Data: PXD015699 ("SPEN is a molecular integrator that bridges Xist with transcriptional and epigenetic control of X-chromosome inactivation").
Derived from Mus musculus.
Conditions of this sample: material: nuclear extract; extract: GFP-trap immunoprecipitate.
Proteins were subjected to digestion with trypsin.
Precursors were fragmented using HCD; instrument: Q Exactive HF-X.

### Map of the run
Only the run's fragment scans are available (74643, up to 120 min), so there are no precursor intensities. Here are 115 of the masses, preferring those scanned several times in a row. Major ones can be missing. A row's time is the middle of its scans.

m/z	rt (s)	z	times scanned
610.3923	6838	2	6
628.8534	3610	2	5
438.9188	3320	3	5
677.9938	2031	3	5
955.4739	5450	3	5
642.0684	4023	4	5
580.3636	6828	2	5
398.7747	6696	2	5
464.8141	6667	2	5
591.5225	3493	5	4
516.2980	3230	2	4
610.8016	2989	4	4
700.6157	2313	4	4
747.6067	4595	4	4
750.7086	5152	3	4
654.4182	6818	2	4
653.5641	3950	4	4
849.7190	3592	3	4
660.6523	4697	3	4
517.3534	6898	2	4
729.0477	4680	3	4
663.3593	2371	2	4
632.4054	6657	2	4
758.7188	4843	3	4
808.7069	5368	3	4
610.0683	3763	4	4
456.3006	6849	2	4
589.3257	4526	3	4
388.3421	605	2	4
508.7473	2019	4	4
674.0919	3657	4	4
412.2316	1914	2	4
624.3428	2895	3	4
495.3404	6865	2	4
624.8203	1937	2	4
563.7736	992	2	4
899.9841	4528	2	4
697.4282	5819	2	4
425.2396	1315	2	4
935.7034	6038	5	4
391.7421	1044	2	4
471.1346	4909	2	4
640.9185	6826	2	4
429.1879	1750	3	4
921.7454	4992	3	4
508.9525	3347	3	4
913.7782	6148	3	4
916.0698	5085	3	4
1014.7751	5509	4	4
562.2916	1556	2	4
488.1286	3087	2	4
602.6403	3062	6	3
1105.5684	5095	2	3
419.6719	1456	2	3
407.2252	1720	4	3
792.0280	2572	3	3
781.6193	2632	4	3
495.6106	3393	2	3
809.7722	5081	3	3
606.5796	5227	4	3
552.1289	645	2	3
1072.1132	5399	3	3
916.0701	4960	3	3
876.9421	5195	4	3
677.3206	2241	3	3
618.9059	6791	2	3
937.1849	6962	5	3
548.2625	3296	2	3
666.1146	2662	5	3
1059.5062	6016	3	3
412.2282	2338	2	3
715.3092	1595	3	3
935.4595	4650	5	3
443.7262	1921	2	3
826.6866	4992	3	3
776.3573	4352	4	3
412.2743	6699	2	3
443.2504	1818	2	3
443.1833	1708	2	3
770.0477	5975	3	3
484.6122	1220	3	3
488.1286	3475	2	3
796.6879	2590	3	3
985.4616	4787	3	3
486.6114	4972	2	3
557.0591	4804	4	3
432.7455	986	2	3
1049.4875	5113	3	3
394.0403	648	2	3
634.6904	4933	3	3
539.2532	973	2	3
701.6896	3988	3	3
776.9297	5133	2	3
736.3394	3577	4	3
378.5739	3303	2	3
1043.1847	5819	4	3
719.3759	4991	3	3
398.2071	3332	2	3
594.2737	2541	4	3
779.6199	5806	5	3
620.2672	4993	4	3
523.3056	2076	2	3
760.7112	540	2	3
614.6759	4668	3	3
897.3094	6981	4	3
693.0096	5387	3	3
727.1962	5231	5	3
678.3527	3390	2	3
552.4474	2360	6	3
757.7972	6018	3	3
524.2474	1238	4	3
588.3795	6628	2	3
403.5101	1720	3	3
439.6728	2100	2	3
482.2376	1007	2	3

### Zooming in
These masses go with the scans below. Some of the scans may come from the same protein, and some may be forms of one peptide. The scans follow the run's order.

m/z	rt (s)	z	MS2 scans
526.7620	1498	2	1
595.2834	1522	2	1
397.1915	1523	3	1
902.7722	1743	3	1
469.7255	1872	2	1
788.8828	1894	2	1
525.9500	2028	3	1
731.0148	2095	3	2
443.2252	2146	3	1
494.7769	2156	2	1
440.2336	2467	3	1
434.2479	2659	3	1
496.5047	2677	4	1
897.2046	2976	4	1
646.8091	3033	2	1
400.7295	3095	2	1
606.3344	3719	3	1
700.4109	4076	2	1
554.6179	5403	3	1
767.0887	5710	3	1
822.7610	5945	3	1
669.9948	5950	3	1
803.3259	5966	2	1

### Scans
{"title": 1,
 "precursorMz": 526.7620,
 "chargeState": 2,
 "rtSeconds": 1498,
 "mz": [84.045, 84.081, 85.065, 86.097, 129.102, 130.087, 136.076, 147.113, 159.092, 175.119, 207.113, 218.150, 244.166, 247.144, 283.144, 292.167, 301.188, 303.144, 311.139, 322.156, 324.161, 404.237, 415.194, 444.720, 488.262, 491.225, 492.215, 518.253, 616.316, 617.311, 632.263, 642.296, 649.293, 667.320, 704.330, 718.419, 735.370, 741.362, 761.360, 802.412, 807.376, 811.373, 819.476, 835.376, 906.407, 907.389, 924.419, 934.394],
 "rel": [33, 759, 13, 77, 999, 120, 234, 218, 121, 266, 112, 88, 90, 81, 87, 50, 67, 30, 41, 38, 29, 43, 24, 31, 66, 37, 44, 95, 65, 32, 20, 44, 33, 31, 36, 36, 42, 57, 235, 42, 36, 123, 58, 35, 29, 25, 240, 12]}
Peak annotations: 147.11: y1; 218.15: y2; 404.24: y3; 704.33: y6; 761.36: y7; 924.42: y8; 292.17: b2; 649.29: b6; 835.38: b7; 906.41: b8; 129.10: y1-H2O; 130.09: y1-NH3; 907.39: y8-NH3; 632.26: b6-NH3; 807.38: a7; 518.25: parent-NH3++; 84.05: imm. E-H2O; 84.08: imm. K-NH3; 136.08: imm. Y; 159.09: imm. W
First choice: KYGEGNWAK
Conf.: 99%

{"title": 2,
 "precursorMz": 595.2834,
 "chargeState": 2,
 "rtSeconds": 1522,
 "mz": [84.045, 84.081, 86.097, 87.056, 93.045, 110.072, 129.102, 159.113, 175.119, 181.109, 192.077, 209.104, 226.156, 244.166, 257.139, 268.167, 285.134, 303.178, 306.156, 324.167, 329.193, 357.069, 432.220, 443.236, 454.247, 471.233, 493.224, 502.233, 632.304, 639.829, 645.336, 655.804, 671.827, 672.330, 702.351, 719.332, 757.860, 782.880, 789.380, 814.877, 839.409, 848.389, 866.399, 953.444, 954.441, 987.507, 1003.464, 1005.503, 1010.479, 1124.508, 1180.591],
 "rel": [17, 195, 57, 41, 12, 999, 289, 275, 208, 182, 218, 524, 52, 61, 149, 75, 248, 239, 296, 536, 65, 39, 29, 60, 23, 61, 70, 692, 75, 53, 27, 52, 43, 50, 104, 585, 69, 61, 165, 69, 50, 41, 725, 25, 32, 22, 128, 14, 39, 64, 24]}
Peak annotations: 175.12: y1; 303.18: y2; 432.22: y3; 632.30: y5; 719.33: y6; 866.40: y7; 1003.46: y8; 502.23: y8++; 324.17: b3; 471.23: b4; 848.39: y7-H2O; 493.22: y8-H2O++; 306.16: b3-H2O; 159.11: a2; 257.14: int(HF-CO); 285.13: int(HF); 84.05: imm. E-H2O; 110.07: imm. H
First choice: SVHFSEAEQR
Conf.: 99%
Likely also present: AHPAVWNGNHGTTNPGR, charge 3, m/z 595.96; its peaks: 209.10: b2; 329.19: y3; 443.24: y4; 645.34: y6; 702.35: y7; 839.41: y8; 1010.48: y10

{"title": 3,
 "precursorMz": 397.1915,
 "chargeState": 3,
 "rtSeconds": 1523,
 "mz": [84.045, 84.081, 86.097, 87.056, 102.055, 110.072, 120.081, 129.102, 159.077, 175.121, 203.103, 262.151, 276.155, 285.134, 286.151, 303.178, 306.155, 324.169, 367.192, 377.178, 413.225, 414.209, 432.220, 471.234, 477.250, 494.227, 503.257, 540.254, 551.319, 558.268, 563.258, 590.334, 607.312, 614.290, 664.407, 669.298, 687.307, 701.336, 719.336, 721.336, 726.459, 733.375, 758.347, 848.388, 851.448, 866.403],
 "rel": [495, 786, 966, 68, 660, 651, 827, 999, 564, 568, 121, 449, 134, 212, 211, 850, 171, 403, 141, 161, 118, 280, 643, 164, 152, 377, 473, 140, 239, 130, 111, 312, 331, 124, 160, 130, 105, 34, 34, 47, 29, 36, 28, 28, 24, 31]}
The same neutral mass as scan 2, in a different charge state and at about the same time. Shared peaks include that scan's b3, b4, y1, y2, y3, y6 and y7.
Peak annotations: 175.12: y1; 303.18: y2; 432.22: y3; 503.26: y4; 719.34: y6; 866.40: y7; 324.17: b3; 471.23: b4; 558.27: b5; 687.31: b6; 758.35: b7; 286.15: y2-NH3; 414.21: y3-H2O; 614.29: y5-H2O; 848.39: y7-H2O; 306.16: b3-H2O; 540.25: b5-H2O; 669.30: b6-H2O; 285.13: int(HF); 84.05: imm. E-H2O; 102.06: imm. E; 110.07: imm. H; 120.08: imm. F
First choice: SVHFSEAEQR
Conf.: 99%

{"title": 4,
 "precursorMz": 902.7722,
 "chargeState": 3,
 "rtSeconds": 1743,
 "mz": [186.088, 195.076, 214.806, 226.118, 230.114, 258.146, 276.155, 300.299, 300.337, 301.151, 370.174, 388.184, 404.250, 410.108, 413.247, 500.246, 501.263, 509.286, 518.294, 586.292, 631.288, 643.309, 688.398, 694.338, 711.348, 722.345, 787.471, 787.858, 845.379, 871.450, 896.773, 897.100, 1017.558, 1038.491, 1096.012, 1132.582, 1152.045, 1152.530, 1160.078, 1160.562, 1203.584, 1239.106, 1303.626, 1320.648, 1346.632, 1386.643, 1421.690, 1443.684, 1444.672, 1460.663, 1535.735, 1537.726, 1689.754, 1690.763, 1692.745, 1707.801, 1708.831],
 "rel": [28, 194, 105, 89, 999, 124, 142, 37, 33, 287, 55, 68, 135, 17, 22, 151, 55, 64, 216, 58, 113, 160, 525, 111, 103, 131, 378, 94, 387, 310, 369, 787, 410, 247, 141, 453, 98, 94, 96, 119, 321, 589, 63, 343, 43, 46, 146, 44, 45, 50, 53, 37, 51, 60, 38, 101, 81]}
Peak annotations: 276.16: y2; 404.25: y3; 518.29: y4; 688.40: y6; 787.47: y7; 1017.56: y9; 509.29: y9++; 1132.58: y10; 1320.65: y12; 1421.69: y13; 711.35: y13++; 1535.74: y14; 1707.80: y16; 1038.49: y19++; 1096.01: y20++; 1160.08: y21++; 1203.58: y22++; 1239.11: y23++; 230.11: b2; 301.15: b3; 388.18: b4; 500.25: b9++; 586.29: b11++; 643.31: b12++; 1386.64: b13; 1443.68: b14; 722.35: b14++; 787.86: b15++; 1689.75: b16; 845.38: b16++; 1152.05: b22++; 258.15: y2-H2O; 501.26: y4-NH3; 1303.63: y12-NH3; 370.17: b4-H2O; 896.77: parent-H2O+++; 897.10: parent-NH3+++; 1690.76: b16 M+1
First choice: TQASKDRPDATNTGMDTEVGLNKEK
Conf.: 99%

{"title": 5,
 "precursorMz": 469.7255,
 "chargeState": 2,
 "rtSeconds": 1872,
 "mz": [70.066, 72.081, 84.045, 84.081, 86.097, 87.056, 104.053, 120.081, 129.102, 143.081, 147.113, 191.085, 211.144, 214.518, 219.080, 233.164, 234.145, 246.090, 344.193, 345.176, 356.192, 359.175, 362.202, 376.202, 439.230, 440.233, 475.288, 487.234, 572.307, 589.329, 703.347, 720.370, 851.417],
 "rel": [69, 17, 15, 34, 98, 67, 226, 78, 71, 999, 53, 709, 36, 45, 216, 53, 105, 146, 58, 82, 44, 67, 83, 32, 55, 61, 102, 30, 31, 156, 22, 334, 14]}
Peak annotations: 147.11: y1; 234.15: y2; 362.20: y3; 475.29: y4; 589.33: y5; 720.37: y6; 851.42: y7; 219.08: b2; 129.10: y1-H2O; 344.19: y3-H2O; 345.18: y3-NH3; 572.31: y5-NH3; 703.35: y6-NH3; 191.09: a2; 246.09: int(MN); 356.19: int(NLQ); 359.18: int(MNL); 487.23: int(MNLQ); 84.05: imm. Q-NH3; 84.08: imm. K-NH3; 86.10: imm. L/I; 87.06: imm. N; 104.05: imm. M
First choice: SMMNLQSK
Conf.: 99%

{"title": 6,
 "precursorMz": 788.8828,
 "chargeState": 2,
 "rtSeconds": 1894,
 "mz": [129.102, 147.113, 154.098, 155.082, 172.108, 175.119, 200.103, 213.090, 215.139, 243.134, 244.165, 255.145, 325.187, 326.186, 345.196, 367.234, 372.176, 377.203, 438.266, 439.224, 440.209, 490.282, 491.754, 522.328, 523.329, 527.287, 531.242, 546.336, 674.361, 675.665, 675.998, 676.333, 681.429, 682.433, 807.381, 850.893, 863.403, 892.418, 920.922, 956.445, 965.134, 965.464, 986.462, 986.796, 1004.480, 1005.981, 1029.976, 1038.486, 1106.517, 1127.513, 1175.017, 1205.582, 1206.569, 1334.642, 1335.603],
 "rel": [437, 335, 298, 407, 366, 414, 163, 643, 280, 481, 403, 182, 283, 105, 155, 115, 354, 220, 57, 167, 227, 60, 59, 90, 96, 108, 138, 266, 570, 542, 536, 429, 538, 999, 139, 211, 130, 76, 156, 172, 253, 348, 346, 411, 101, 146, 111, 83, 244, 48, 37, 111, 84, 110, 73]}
Peak annotations: 147.11: y1; 377.20: y3; 490.28: y4; 863.40: y7; 1106.52: y9; 1205.58: y10; 1334.64: y11; 243.13: b2; 372.18: b3; 129.10: y1-H2O; 215.14: a2
First choice: IEEVDKEDEITEK
Conf.: 99%

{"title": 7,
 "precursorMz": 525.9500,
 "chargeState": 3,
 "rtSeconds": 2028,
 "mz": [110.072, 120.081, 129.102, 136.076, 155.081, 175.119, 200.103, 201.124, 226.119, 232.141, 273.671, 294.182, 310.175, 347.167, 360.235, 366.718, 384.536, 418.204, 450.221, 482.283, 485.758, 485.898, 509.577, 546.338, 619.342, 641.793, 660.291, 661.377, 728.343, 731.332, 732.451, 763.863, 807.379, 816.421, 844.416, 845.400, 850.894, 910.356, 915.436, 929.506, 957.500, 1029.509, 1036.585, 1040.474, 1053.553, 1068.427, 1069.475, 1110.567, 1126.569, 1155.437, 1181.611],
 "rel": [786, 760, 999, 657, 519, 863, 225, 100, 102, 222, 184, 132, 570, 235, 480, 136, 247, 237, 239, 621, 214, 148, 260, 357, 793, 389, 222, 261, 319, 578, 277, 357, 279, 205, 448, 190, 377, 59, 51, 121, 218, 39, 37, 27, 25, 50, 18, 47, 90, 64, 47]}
Peak annotations: 175.12: y1; 482.28: y4; 619.34: y5; 310.18: y5++; 366.72: y6++; 660.29: b6; 731.33: b7; 844.42: b8; 957.50: b9; 816.42: a8; 929.51: a9; 110.07: imm. H
First choice: TRDSAEAIIHGLHR
Conf.: 90%

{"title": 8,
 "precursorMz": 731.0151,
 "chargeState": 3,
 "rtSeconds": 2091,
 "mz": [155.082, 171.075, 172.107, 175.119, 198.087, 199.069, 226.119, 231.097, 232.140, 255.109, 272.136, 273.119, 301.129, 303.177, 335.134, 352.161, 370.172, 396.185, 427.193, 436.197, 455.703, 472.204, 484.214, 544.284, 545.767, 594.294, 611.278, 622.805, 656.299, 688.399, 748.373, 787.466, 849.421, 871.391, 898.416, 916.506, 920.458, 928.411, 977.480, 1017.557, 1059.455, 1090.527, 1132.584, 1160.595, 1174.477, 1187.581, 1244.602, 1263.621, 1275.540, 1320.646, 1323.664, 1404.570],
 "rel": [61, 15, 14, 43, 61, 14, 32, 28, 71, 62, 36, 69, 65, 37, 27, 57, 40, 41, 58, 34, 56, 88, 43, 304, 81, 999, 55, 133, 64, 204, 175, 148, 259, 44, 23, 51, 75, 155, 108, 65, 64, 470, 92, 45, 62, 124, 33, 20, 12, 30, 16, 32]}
Against scan 4, this peptide measures about 515.27 Da lighter. Recurring here: that scan's y6, y7, y9, y10 and y12. Moved by the same mass: that scan's b13 to 871.39 (b8 here), b14 to 928.41 (b9 here), b16 to 1174.48 (b11 here).
Peak annotations: 688.40: y6; 787.47: y7; 916.51: y8; 1017.56: y9; 1132.58: y10; 1263.62: y11; 1320.65: y12; 272.14: b2; 484.21: b4; 656.30: b6; 871.39: b8; 436.20: b8++; 928.41: b9; 1059.46: b10; 1174.48: b11; 1404.57: b13; 255.11: b2-NH3; 352.16: b3-NH3; 427.19: b8-H2O++; 455.70: b9-H2O++; 273.12: int(NTG)
First choice: DRPDATNTGMDTEVGLNKEK
Conf.: 99%

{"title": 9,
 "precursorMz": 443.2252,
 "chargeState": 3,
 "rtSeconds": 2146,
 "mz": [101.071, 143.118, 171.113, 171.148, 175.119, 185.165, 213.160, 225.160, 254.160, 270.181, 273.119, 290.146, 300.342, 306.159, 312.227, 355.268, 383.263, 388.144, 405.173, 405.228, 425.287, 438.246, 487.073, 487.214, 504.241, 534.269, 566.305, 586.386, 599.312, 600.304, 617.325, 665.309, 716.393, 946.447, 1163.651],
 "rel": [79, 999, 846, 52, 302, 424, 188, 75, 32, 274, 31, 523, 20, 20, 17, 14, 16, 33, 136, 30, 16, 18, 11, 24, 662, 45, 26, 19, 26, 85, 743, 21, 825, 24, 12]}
Peak annotations: 175.12: y1; 306.16: y2; 405.23: y3; 534.27: y4; 665.31: y5; 946.45: y8; 600.30: y10++; 566.31: b6; 101.07: a2
First choice: GAPRPSPMEVMR
Conf.: 90%

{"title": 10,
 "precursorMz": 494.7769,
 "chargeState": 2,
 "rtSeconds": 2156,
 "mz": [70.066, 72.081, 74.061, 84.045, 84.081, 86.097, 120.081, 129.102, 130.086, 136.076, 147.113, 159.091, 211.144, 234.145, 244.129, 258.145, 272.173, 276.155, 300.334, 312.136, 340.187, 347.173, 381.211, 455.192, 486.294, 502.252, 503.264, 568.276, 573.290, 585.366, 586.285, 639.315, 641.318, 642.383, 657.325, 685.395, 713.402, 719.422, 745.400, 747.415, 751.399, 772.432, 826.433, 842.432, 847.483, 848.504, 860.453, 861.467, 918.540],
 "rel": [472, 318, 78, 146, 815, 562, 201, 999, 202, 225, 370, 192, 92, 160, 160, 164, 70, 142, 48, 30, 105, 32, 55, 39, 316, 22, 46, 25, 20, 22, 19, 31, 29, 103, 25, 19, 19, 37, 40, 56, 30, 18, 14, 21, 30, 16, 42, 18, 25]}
Peak annotations: 147.11: y1; 276.16: y2; 486.29: y4; 585.37: y5; 642.38: y6; 860.45: y7; 347.17: b2; 503.26: b4; 713.40: b6; 842.43: b7; 129.10: y1-H2O; 130.09: y1-NH3; 258.15: y2-H2O; 211.14: int(PI); 340.19: int(PIE); 70.07: imm. P; 72.08: imm. V; 84.05: imm. E-H2O; 84.08: imm. K-NH3; 86.10: imm. L/I; 159.09: imm. W
First choice: KW(+31.99)GVPIEK
Conf.: 90%

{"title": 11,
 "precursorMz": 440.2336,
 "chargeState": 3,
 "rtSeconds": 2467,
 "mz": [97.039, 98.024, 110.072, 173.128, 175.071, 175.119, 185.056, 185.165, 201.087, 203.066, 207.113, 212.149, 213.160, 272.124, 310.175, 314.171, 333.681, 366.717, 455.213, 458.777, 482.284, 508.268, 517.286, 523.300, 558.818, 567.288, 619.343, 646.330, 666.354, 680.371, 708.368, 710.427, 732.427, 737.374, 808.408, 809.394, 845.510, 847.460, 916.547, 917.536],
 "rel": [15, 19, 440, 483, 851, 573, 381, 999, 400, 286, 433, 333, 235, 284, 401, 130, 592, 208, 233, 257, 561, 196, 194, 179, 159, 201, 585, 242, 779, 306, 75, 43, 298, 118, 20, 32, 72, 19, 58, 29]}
Against scan 7, the neutral mass is about 257.15 Da lighter. Shared peaks include scan 7's y1, y4, y5, y5++ and y6++.
Peak annotations: 175.12: y1; 482.28: y4; 619.34: y5; 310.18: y5++; 732.43: y6; 366.72: y6++; 845.51: y7; 916.55: y8; 458.78: y8++; 523.30: y9++; 558.82: y10++; 203.07: b2; 185.06: b2-H2O; 175.07: a2; 201.09: int(AE); 272.12: int(AEA); 314.17: int(EAI); 110.07: imm. H
First choice: DSAEAIIHGLHR
Conf.: 99%

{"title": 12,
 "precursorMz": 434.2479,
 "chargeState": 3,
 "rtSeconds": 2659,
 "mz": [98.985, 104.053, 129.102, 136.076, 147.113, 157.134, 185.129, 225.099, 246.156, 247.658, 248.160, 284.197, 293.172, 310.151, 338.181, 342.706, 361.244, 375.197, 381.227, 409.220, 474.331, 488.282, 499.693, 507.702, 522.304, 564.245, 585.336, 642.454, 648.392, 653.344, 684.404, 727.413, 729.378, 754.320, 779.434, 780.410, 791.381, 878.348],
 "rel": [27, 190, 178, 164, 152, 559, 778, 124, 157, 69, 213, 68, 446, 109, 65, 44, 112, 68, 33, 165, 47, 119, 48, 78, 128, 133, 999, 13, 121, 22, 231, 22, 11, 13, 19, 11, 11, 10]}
Peak annotations: 147.11: y1; 248.16: y2; 361.24: y3; 474.33: y4; 648.39: y6; 779.43: y7; 310.15: b3; 409.22: b4; 522.30: b5; 653.34: b6; 129.10: y1-H2O; 381.23: a4; 338.18: int(THV); 104.05: imm. M
First choice: ATHVIMSSLITK
Conf.: 99%
Likely also present: AIVPLEAR, charge 2, m/z 434.77; its peaks: 185.13: b2; 246.16: y2; 284.20: b3; 375.20: y3; 488.28: y4; 585.34: y5; 684.40: y6

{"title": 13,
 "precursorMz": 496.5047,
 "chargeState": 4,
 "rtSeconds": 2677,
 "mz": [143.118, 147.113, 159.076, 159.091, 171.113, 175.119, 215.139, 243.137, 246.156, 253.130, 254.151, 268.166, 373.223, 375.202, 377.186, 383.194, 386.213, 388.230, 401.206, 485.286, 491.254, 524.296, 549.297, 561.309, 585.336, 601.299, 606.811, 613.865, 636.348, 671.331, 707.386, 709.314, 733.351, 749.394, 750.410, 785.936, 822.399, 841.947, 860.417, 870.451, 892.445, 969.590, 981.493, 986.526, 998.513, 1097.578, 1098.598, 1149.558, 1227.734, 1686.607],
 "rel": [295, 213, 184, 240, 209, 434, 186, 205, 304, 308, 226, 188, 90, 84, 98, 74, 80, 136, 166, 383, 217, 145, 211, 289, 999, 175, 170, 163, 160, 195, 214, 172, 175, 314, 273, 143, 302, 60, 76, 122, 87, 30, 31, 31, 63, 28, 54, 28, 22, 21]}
Peak annotations: 147.11: y1; 870.45: y7; 998.51: y8; 1097.58: y9; 549.30: y9++; 606.81: y10++; 671.33: y11++; 159.08: b2; 401.21: b4; 981.49: y8-NH3; 491.25: y8-NH3++; 254.15: b3-H2O; 383.19: b4-H2O
First choice: ASLELQEDVQEMHAVRK
Conf.: 99%

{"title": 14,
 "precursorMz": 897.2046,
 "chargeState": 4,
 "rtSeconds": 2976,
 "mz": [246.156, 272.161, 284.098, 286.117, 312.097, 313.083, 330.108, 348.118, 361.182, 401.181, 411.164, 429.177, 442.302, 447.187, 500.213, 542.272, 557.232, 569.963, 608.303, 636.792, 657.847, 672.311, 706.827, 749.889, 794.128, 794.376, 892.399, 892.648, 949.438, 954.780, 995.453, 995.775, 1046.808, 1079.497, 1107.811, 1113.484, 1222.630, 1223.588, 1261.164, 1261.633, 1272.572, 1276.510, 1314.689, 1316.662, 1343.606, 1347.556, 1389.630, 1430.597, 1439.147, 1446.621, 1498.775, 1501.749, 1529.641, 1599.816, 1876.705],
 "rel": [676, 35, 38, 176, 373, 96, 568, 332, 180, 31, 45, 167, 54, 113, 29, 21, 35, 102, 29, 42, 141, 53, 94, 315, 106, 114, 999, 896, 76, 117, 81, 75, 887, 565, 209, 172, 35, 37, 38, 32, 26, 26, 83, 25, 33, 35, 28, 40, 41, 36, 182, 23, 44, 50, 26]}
Peak annotations: 442.30: y4; 1314.69: y13; 657.85: y13++; 1498.78: y15; 749.89: y15++; 1599.82: y16; 542.27: b4; 401.18: b10+++; 1272.57: b11; 636.79: b11++; 1343.61: b12; 672.31: b12++; 706.83: b13-H2O++
First choice: YQHLDKTEEGAASVSSLAVTPSPATDSSDKAPVVK
Conf.: 60%

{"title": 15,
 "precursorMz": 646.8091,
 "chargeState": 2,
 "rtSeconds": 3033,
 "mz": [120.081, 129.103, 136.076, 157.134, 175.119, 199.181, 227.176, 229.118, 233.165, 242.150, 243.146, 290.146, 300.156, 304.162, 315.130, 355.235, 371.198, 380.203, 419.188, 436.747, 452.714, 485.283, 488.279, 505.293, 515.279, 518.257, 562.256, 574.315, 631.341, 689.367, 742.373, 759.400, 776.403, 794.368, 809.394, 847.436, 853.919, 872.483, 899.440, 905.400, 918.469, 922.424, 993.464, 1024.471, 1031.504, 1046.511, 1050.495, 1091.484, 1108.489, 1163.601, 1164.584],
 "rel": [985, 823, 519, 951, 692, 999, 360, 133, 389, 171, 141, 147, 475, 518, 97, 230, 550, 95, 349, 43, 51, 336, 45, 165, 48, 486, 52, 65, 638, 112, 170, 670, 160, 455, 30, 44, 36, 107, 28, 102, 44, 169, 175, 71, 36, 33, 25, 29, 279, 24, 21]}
Peak annotations: 175.12: y1; 304.16: y2; 419.19: y3; 518.26: y4; 794.37: y6; 922.42: y7; 993.46: y8; 1108.49: y9; 300.16: b3; 905.40: y7-NH3; 452.71: y7-H2O++; 157.13: a2; 229.12: int(LD); 315.13: int(DAQ); 120.08: imm. F
First choice: ALDAQFEVDER
Conf.: 99%

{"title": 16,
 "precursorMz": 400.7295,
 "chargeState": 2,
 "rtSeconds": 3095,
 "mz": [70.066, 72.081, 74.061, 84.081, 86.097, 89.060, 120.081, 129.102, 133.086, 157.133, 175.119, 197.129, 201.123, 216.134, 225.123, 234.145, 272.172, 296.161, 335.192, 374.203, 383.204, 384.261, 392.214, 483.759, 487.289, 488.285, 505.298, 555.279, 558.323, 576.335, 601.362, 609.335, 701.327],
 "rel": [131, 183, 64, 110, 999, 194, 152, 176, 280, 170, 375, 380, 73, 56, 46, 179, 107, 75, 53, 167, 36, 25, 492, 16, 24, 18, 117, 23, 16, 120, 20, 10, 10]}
Peak annotations: 234.15: y2; 335.19: y3; 392.21: y4; 505.30: y5; 576.34: y6; 225.12: b2; 296.16: b3; 129.10: y1-H2O; 216.13: y2-H2O; 374.20: y4-H2O; 487.29: y5-H2O; 558.32: y6-H2O; 197.13: a2; 74.06: imm. T; 84.08: imm. K-NH3; 86.10: imm. L/I
First choice: (-17.03)-QIALGTSK
Conf.: 99%

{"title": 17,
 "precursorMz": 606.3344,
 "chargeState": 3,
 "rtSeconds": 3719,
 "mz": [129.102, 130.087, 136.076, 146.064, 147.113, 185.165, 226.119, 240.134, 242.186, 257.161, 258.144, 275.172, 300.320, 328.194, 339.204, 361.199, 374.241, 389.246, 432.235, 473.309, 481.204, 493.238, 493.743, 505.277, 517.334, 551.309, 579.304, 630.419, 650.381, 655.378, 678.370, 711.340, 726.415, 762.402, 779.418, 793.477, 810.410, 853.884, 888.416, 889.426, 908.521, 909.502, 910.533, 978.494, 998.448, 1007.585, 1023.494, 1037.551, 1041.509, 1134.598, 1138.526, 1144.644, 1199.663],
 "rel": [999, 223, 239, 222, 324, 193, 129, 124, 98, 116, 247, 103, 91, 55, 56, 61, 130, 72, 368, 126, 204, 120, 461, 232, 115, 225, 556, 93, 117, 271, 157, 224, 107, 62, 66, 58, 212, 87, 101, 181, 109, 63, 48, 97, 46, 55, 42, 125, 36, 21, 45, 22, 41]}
Peak annotations: 147.11: y1; 655.38: y7; 328.19: y7++; 726.42: y8; 910.53: y10; 1007.59: y11; 711.34: b6; 810.41: b7; 978.49: b9; 129.10: y1-H2O; 130.09: y1-NH3
First choice: (+42.01)-ASRQPEVPALAPSGPLGK
Conf.: 90%

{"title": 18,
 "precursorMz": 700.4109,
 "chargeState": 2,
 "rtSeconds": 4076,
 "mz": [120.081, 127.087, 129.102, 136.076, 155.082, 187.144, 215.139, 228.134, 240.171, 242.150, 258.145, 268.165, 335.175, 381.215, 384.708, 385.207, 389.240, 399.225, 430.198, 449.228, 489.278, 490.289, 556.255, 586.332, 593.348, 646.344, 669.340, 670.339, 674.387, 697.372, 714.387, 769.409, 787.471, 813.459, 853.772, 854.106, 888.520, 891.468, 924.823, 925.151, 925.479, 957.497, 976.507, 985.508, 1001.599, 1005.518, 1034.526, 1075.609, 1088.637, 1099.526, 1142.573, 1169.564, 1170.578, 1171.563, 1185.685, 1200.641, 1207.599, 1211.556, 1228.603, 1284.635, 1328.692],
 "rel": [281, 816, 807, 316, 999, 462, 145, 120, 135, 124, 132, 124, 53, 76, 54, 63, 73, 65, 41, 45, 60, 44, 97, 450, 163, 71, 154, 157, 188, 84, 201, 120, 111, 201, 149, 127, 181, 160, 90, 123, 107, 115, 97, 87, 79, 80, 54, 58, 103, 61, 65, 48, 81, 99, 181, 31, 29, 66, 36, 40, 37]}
Peak annotations: 674.39: y6; 787.47: y7; 888.52: y8; 1001.60: y9; 1088.64: y10; 1185.69: y11; 593.35: y11++; 215.14: b2; 399.23: b4; 381.22: b4-H2O; 187.14: a2
First choice: TIPSLTLTSTPLR
Conf.: 99%

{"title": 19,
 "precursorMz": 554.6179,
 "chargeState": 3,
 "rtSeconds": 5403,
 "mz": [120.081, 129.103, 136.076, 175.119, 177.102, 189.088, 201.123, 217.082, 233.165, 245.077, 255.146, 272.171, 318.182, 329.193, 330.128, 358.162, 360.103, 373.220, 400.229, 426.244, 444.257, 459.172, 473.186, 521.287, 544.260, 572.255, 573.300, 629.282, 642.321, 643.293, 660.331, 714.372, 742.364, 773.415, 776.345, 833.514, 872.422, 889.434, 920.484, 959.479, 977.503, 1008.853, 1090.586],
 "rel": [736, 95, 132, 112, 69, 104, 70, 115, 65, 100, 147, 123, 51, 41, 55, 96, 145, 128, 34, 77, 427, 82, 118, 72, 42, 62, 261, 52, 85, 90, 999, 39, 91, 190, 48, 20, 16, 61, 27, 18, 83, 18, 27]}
Peak annotations: 175.12: y1; 272.17: y2; 373.22: y3; 444.26: y4; 573.30: y5; 660.33: y6; 773.42: y7; 920.48: y8; 977.50: y9; 1090.59: y10; 330.13: b3; 459.17: b4; 572.26: b5; 742.36: b7; 889.43: b8; 255.15: y2-NH3; 426.24: y4-H2O; 642.32: y6-H2O; 544.26: a5; 714.37: a7; 189.09: int(SE-CO); 201.12: int(IS); 217.08: int(SE); 245.08: int(DE); 318.18: int(LGF); 358.16: int(DEI); 360.10: int(DDE); 473.19: int(DDEI); 120.08: imm. F
First choice: VDDEILGFISEATPR
Conf.: 99%

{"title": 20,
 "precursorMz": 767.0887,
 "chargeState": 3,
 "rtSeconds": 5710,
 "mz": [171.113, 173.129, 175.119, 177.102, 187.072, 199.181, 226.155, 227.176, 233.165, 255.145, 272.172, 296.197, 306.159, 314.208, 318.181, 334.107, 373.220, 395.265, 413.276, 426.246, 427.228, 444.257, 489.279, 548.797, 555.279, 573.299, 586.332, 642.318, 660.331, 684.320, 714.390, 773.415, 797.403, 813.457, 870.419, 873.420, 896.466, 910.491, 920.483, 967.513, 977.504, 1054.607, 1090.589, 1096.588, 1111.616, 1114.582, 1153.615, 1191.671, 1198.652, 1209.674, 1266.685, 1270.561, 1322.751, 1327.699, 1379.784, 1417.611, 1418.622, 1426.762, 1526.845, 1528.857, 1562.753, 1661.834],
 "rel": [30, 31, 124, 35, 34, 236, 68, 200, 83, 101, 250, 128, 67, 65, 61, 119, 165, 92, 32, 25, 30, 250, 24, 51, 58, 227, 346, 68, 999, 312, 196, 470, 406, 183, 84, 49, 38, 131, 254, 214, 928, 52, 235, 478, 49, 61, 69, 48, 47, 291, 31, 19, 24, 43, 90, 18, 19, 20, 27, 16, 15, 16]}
Relative to scan 19, this peptide measures about 637.41 Da heavier. The peaks in common include that scan's y3, y4, y5, y6, y7, y8, y9 and y10. Moved by the same mass: scan 19's b4 to 1096.59 (b10 here), b5 to 1209.67 (b11 here), b7 to 1379.78 (b13 here), b8 to 1526.85 (b14 here).
Peak annotations: 175.12: y1; 272.17: y2; 373.22: y3; 444.26: y4; 573.30: y5; 660.33: y6; 773.42: y7; 920.48: y8; 977.50: y9; 1090.59: y10; 1661.83: y15; 227.18: b2; 314.21: b3; 413.28: b4; 1096.59: b10; 548.80: b10++; 1209.67: b11; 1322.75: b12; 1379.78: b13; 1526.85: b14; 255.15: y2-NH3; 426.25: y4-H2O; 427.23: y4-NH3; 642.32: y6-H2O; 296.20: b3-H2O; 395.27: b4-H2O; 1191.67: b11-H2O; 199.18: a2; 171.11: int(LG); 226.16: int(PK); 318.18: int(LGF); 555.28: int(PKVDD); 684.32: int(PKVDDE)
First choice: ILSVPKVDDEILGFISEATPR
Conf.: 99%

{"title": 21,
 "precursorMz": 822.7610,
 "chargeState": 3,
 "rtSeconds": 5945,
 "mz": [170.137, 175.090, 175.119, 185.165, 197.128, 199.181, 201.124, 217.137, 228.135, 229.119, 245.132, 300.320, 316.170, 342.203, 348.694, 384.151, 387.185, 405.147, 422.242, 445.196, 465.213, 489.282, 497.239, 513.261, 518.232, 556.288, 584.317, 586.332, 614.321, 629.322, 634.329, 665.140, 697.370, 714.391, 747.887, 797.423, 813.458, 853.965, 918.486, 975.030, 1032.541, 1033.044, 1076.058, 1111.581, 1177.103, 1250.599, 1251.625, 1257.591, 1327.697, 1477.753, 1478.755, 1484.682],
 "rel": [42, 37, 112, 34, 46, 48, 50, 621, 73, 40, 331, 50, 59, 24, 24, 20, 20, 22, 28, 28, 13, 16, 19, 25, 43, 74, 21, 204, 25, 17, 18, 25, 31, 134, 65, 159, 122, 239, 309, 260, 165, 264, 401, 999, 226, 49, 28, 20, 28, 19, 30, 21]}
Peak annotations: 175.12: y1; 556.29: y4; 513.26: y8++; 634.33: y10++; 747.89: y12++; 797.42: y13++; 853.97: y14++; 918.49: y15++; 975.03: y16++; 1032.54: y17++; 1076.06: y18++; 1111.58: y19++; 1177.10: y20++; 245.13: b2; 316.17: b3; 518.23: b5; 1477.75: y12-NH3; 217.14: a2; 201.12: int(DL-CO); 228.14: int(NI); 229.12: int(DL); 342.20: int(EIV); 387.19: int(ASDL); 405.15: int(MASD); 445.20: int(SDLE); 1033.04: y17++ M+1; 1478.76: y12-NH3 M+1
First choice: IMASDLEIVNILERSPESFFR
Conf.: 99%

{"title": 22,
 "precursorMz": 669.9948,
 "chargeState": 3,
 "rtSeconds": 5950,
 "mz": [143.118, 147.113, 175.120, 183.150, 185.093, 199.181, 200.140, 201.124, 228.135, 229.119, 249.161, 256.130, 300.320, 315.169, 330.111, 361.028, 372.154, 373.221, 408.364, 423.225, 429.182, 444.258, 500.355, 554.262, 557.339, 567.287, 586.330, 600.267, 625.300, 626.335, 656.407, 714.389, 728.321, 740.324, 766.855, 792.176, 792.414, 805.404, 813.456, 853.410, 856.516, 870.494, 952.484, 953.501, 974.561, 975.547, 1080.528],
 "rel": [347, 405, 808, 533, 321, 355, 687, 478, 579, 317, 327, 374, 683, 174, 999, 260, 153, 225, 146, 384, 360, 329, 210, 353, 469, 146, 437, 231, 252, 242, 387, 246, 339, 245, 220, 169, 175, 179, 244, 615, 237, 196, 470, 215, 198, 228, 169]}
Peak annotations: 147.11: y1; 423.23: y3; 554.26: y4; 625.30: y5; 740.32: y6; 853.41: y7; 952.48: y8; 1080.53: y9; 228.14: b2; 600.27: b5; 728.32: b6; 200.14: a2; 315.17: a3
First choice: NLDQEQLSQVLDAMFEK
Conf.: 99%

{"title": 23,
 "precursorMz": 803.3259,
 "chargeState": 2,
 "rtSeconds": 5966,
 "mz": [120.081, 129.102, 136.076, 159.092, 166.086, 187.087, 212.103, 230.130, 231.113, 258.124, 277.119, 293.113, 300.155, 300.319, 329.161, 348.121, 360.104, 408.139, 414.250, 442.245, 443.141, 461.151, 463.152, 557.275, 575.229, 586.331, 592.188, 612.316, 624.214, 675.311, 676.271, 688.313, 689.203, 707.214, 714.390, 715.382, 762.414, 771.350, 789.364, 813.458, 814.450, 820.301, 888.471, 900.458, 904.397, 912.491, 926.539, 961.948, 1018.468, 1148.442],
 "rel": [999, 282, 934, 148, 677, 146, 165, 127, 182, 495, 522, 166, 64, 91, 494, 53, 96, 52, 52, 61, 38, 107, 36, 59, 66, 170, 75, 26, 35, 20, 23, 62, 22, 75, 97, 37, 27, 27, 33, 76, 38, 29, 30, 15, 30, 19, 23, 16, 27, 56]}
Peak annotations: 166.09: y1; 258.12: b2; 329.16: b3; 442.25: b4; 557.28: b5; 688.31: b6; 789.36: b7; 277.12: y2-H2O; 771.35: b7-H2O; 230.13: a2; 414.25: a4; 293.11: int(YE); 300.16: int(AID); 348.12: int(DMT); 360.10: int(DED); 408.14: int(EDY); 461.15: int(TDED); 463.15: int(DMTD); 120.08: imm. F; 136.08: imm. Y; 159.09: imm. W
First choice: AWAIDMTDEDYEF
Conf.: 99%

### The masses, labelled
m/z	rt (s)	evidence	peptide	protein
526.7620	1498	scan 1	KYGEGNWAK	Terf1
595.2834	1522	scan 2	SVHFSEAEQR	Mcm7
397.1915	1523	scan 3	SVHFSEAEQR	Mcm7
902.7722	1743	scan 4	TQASKDRPDATNTGMDTEVGLNKEK	Terf1
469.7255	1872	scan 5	SMMNLQSK	Top1
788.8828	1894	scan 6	IEEVDKEDEITEK	Nop58
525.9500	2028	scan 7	TRDSAEAIIHGLHR	Terf1
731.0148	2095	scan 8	DRPDATNTGMDTEVGLNKEK	Terf1
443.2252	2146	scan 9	GAPRPSPMEVMR	P33monox
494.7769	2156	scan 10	KW(+31.99)GVPIEK	Top1
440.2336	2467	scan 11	DSAEAIIHGLHR	Terf1
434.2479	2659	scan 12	ATHVIMSSLITK	P33monox
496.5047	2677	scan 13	ASLELQEDVQEMHAVRK	Alas1
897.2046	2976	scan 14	YQHLDKTEEGAASVSSLAVTPSPATDSSDKAPVVK (uncertain)	P33monox, if the peptide is right
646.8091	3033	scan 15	ALDAQFEVDER	Terf1
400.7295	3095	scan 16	(-17.03)-QIALGTSK	Top1
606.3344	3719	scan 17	(+42.01)-ASRQPEVPALAPSGPLGK	P33monox
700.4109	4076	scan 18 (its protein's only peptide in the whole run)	TIPSLTLTSTPLR	Usp37 (rests on one peptide)
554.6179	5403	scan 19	VDDEILGFISEATPR	Tmpo
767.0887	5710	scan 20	ILSVPKVDDEILGFISEATPR	Tmpo
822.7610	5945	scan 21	IMASDLEIVNILERSPESFFR	Mterf1a (or a close relative)
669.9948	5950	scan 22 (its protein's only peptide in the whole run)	NLDQEQLSQVLDAMFEK	Prkar2a (rests on one peptide)
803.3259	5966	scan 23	AWAIDMTDEDYEF	Top1

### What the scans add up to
- Scans 1, 4, 7, 8, 11 and 15: 6 peptides of Telomeric repeat-binding factor 1 (Terf1, P70371). These scans cover residues 88-101, 124-134, 258-282 and 384-392 of its 421 residues.
- Scans 5, 10, 16 and 23: 4 peptides of DNA topoisomerase 1 (Top1, Q04750). These scans cover residues 645-652, 715-722, 737-744 and 755-767 of its 767 residues.
- Scans 9, 12 and 17: 3 peptides of Putative monooxygenase p33MONOX (P33monox, Q9DBN4). These scans cover residues 2-19, 101-112 and 244-255 of its 303 residues. Scan 14 may belong here too.
- Scans 19 and 20: 2 peptides of Lamina-associated polypeptide 2, isoforms alpha/zeta (Tmpo, Q61033). These scans cover residues 529-549 of its 693 residues.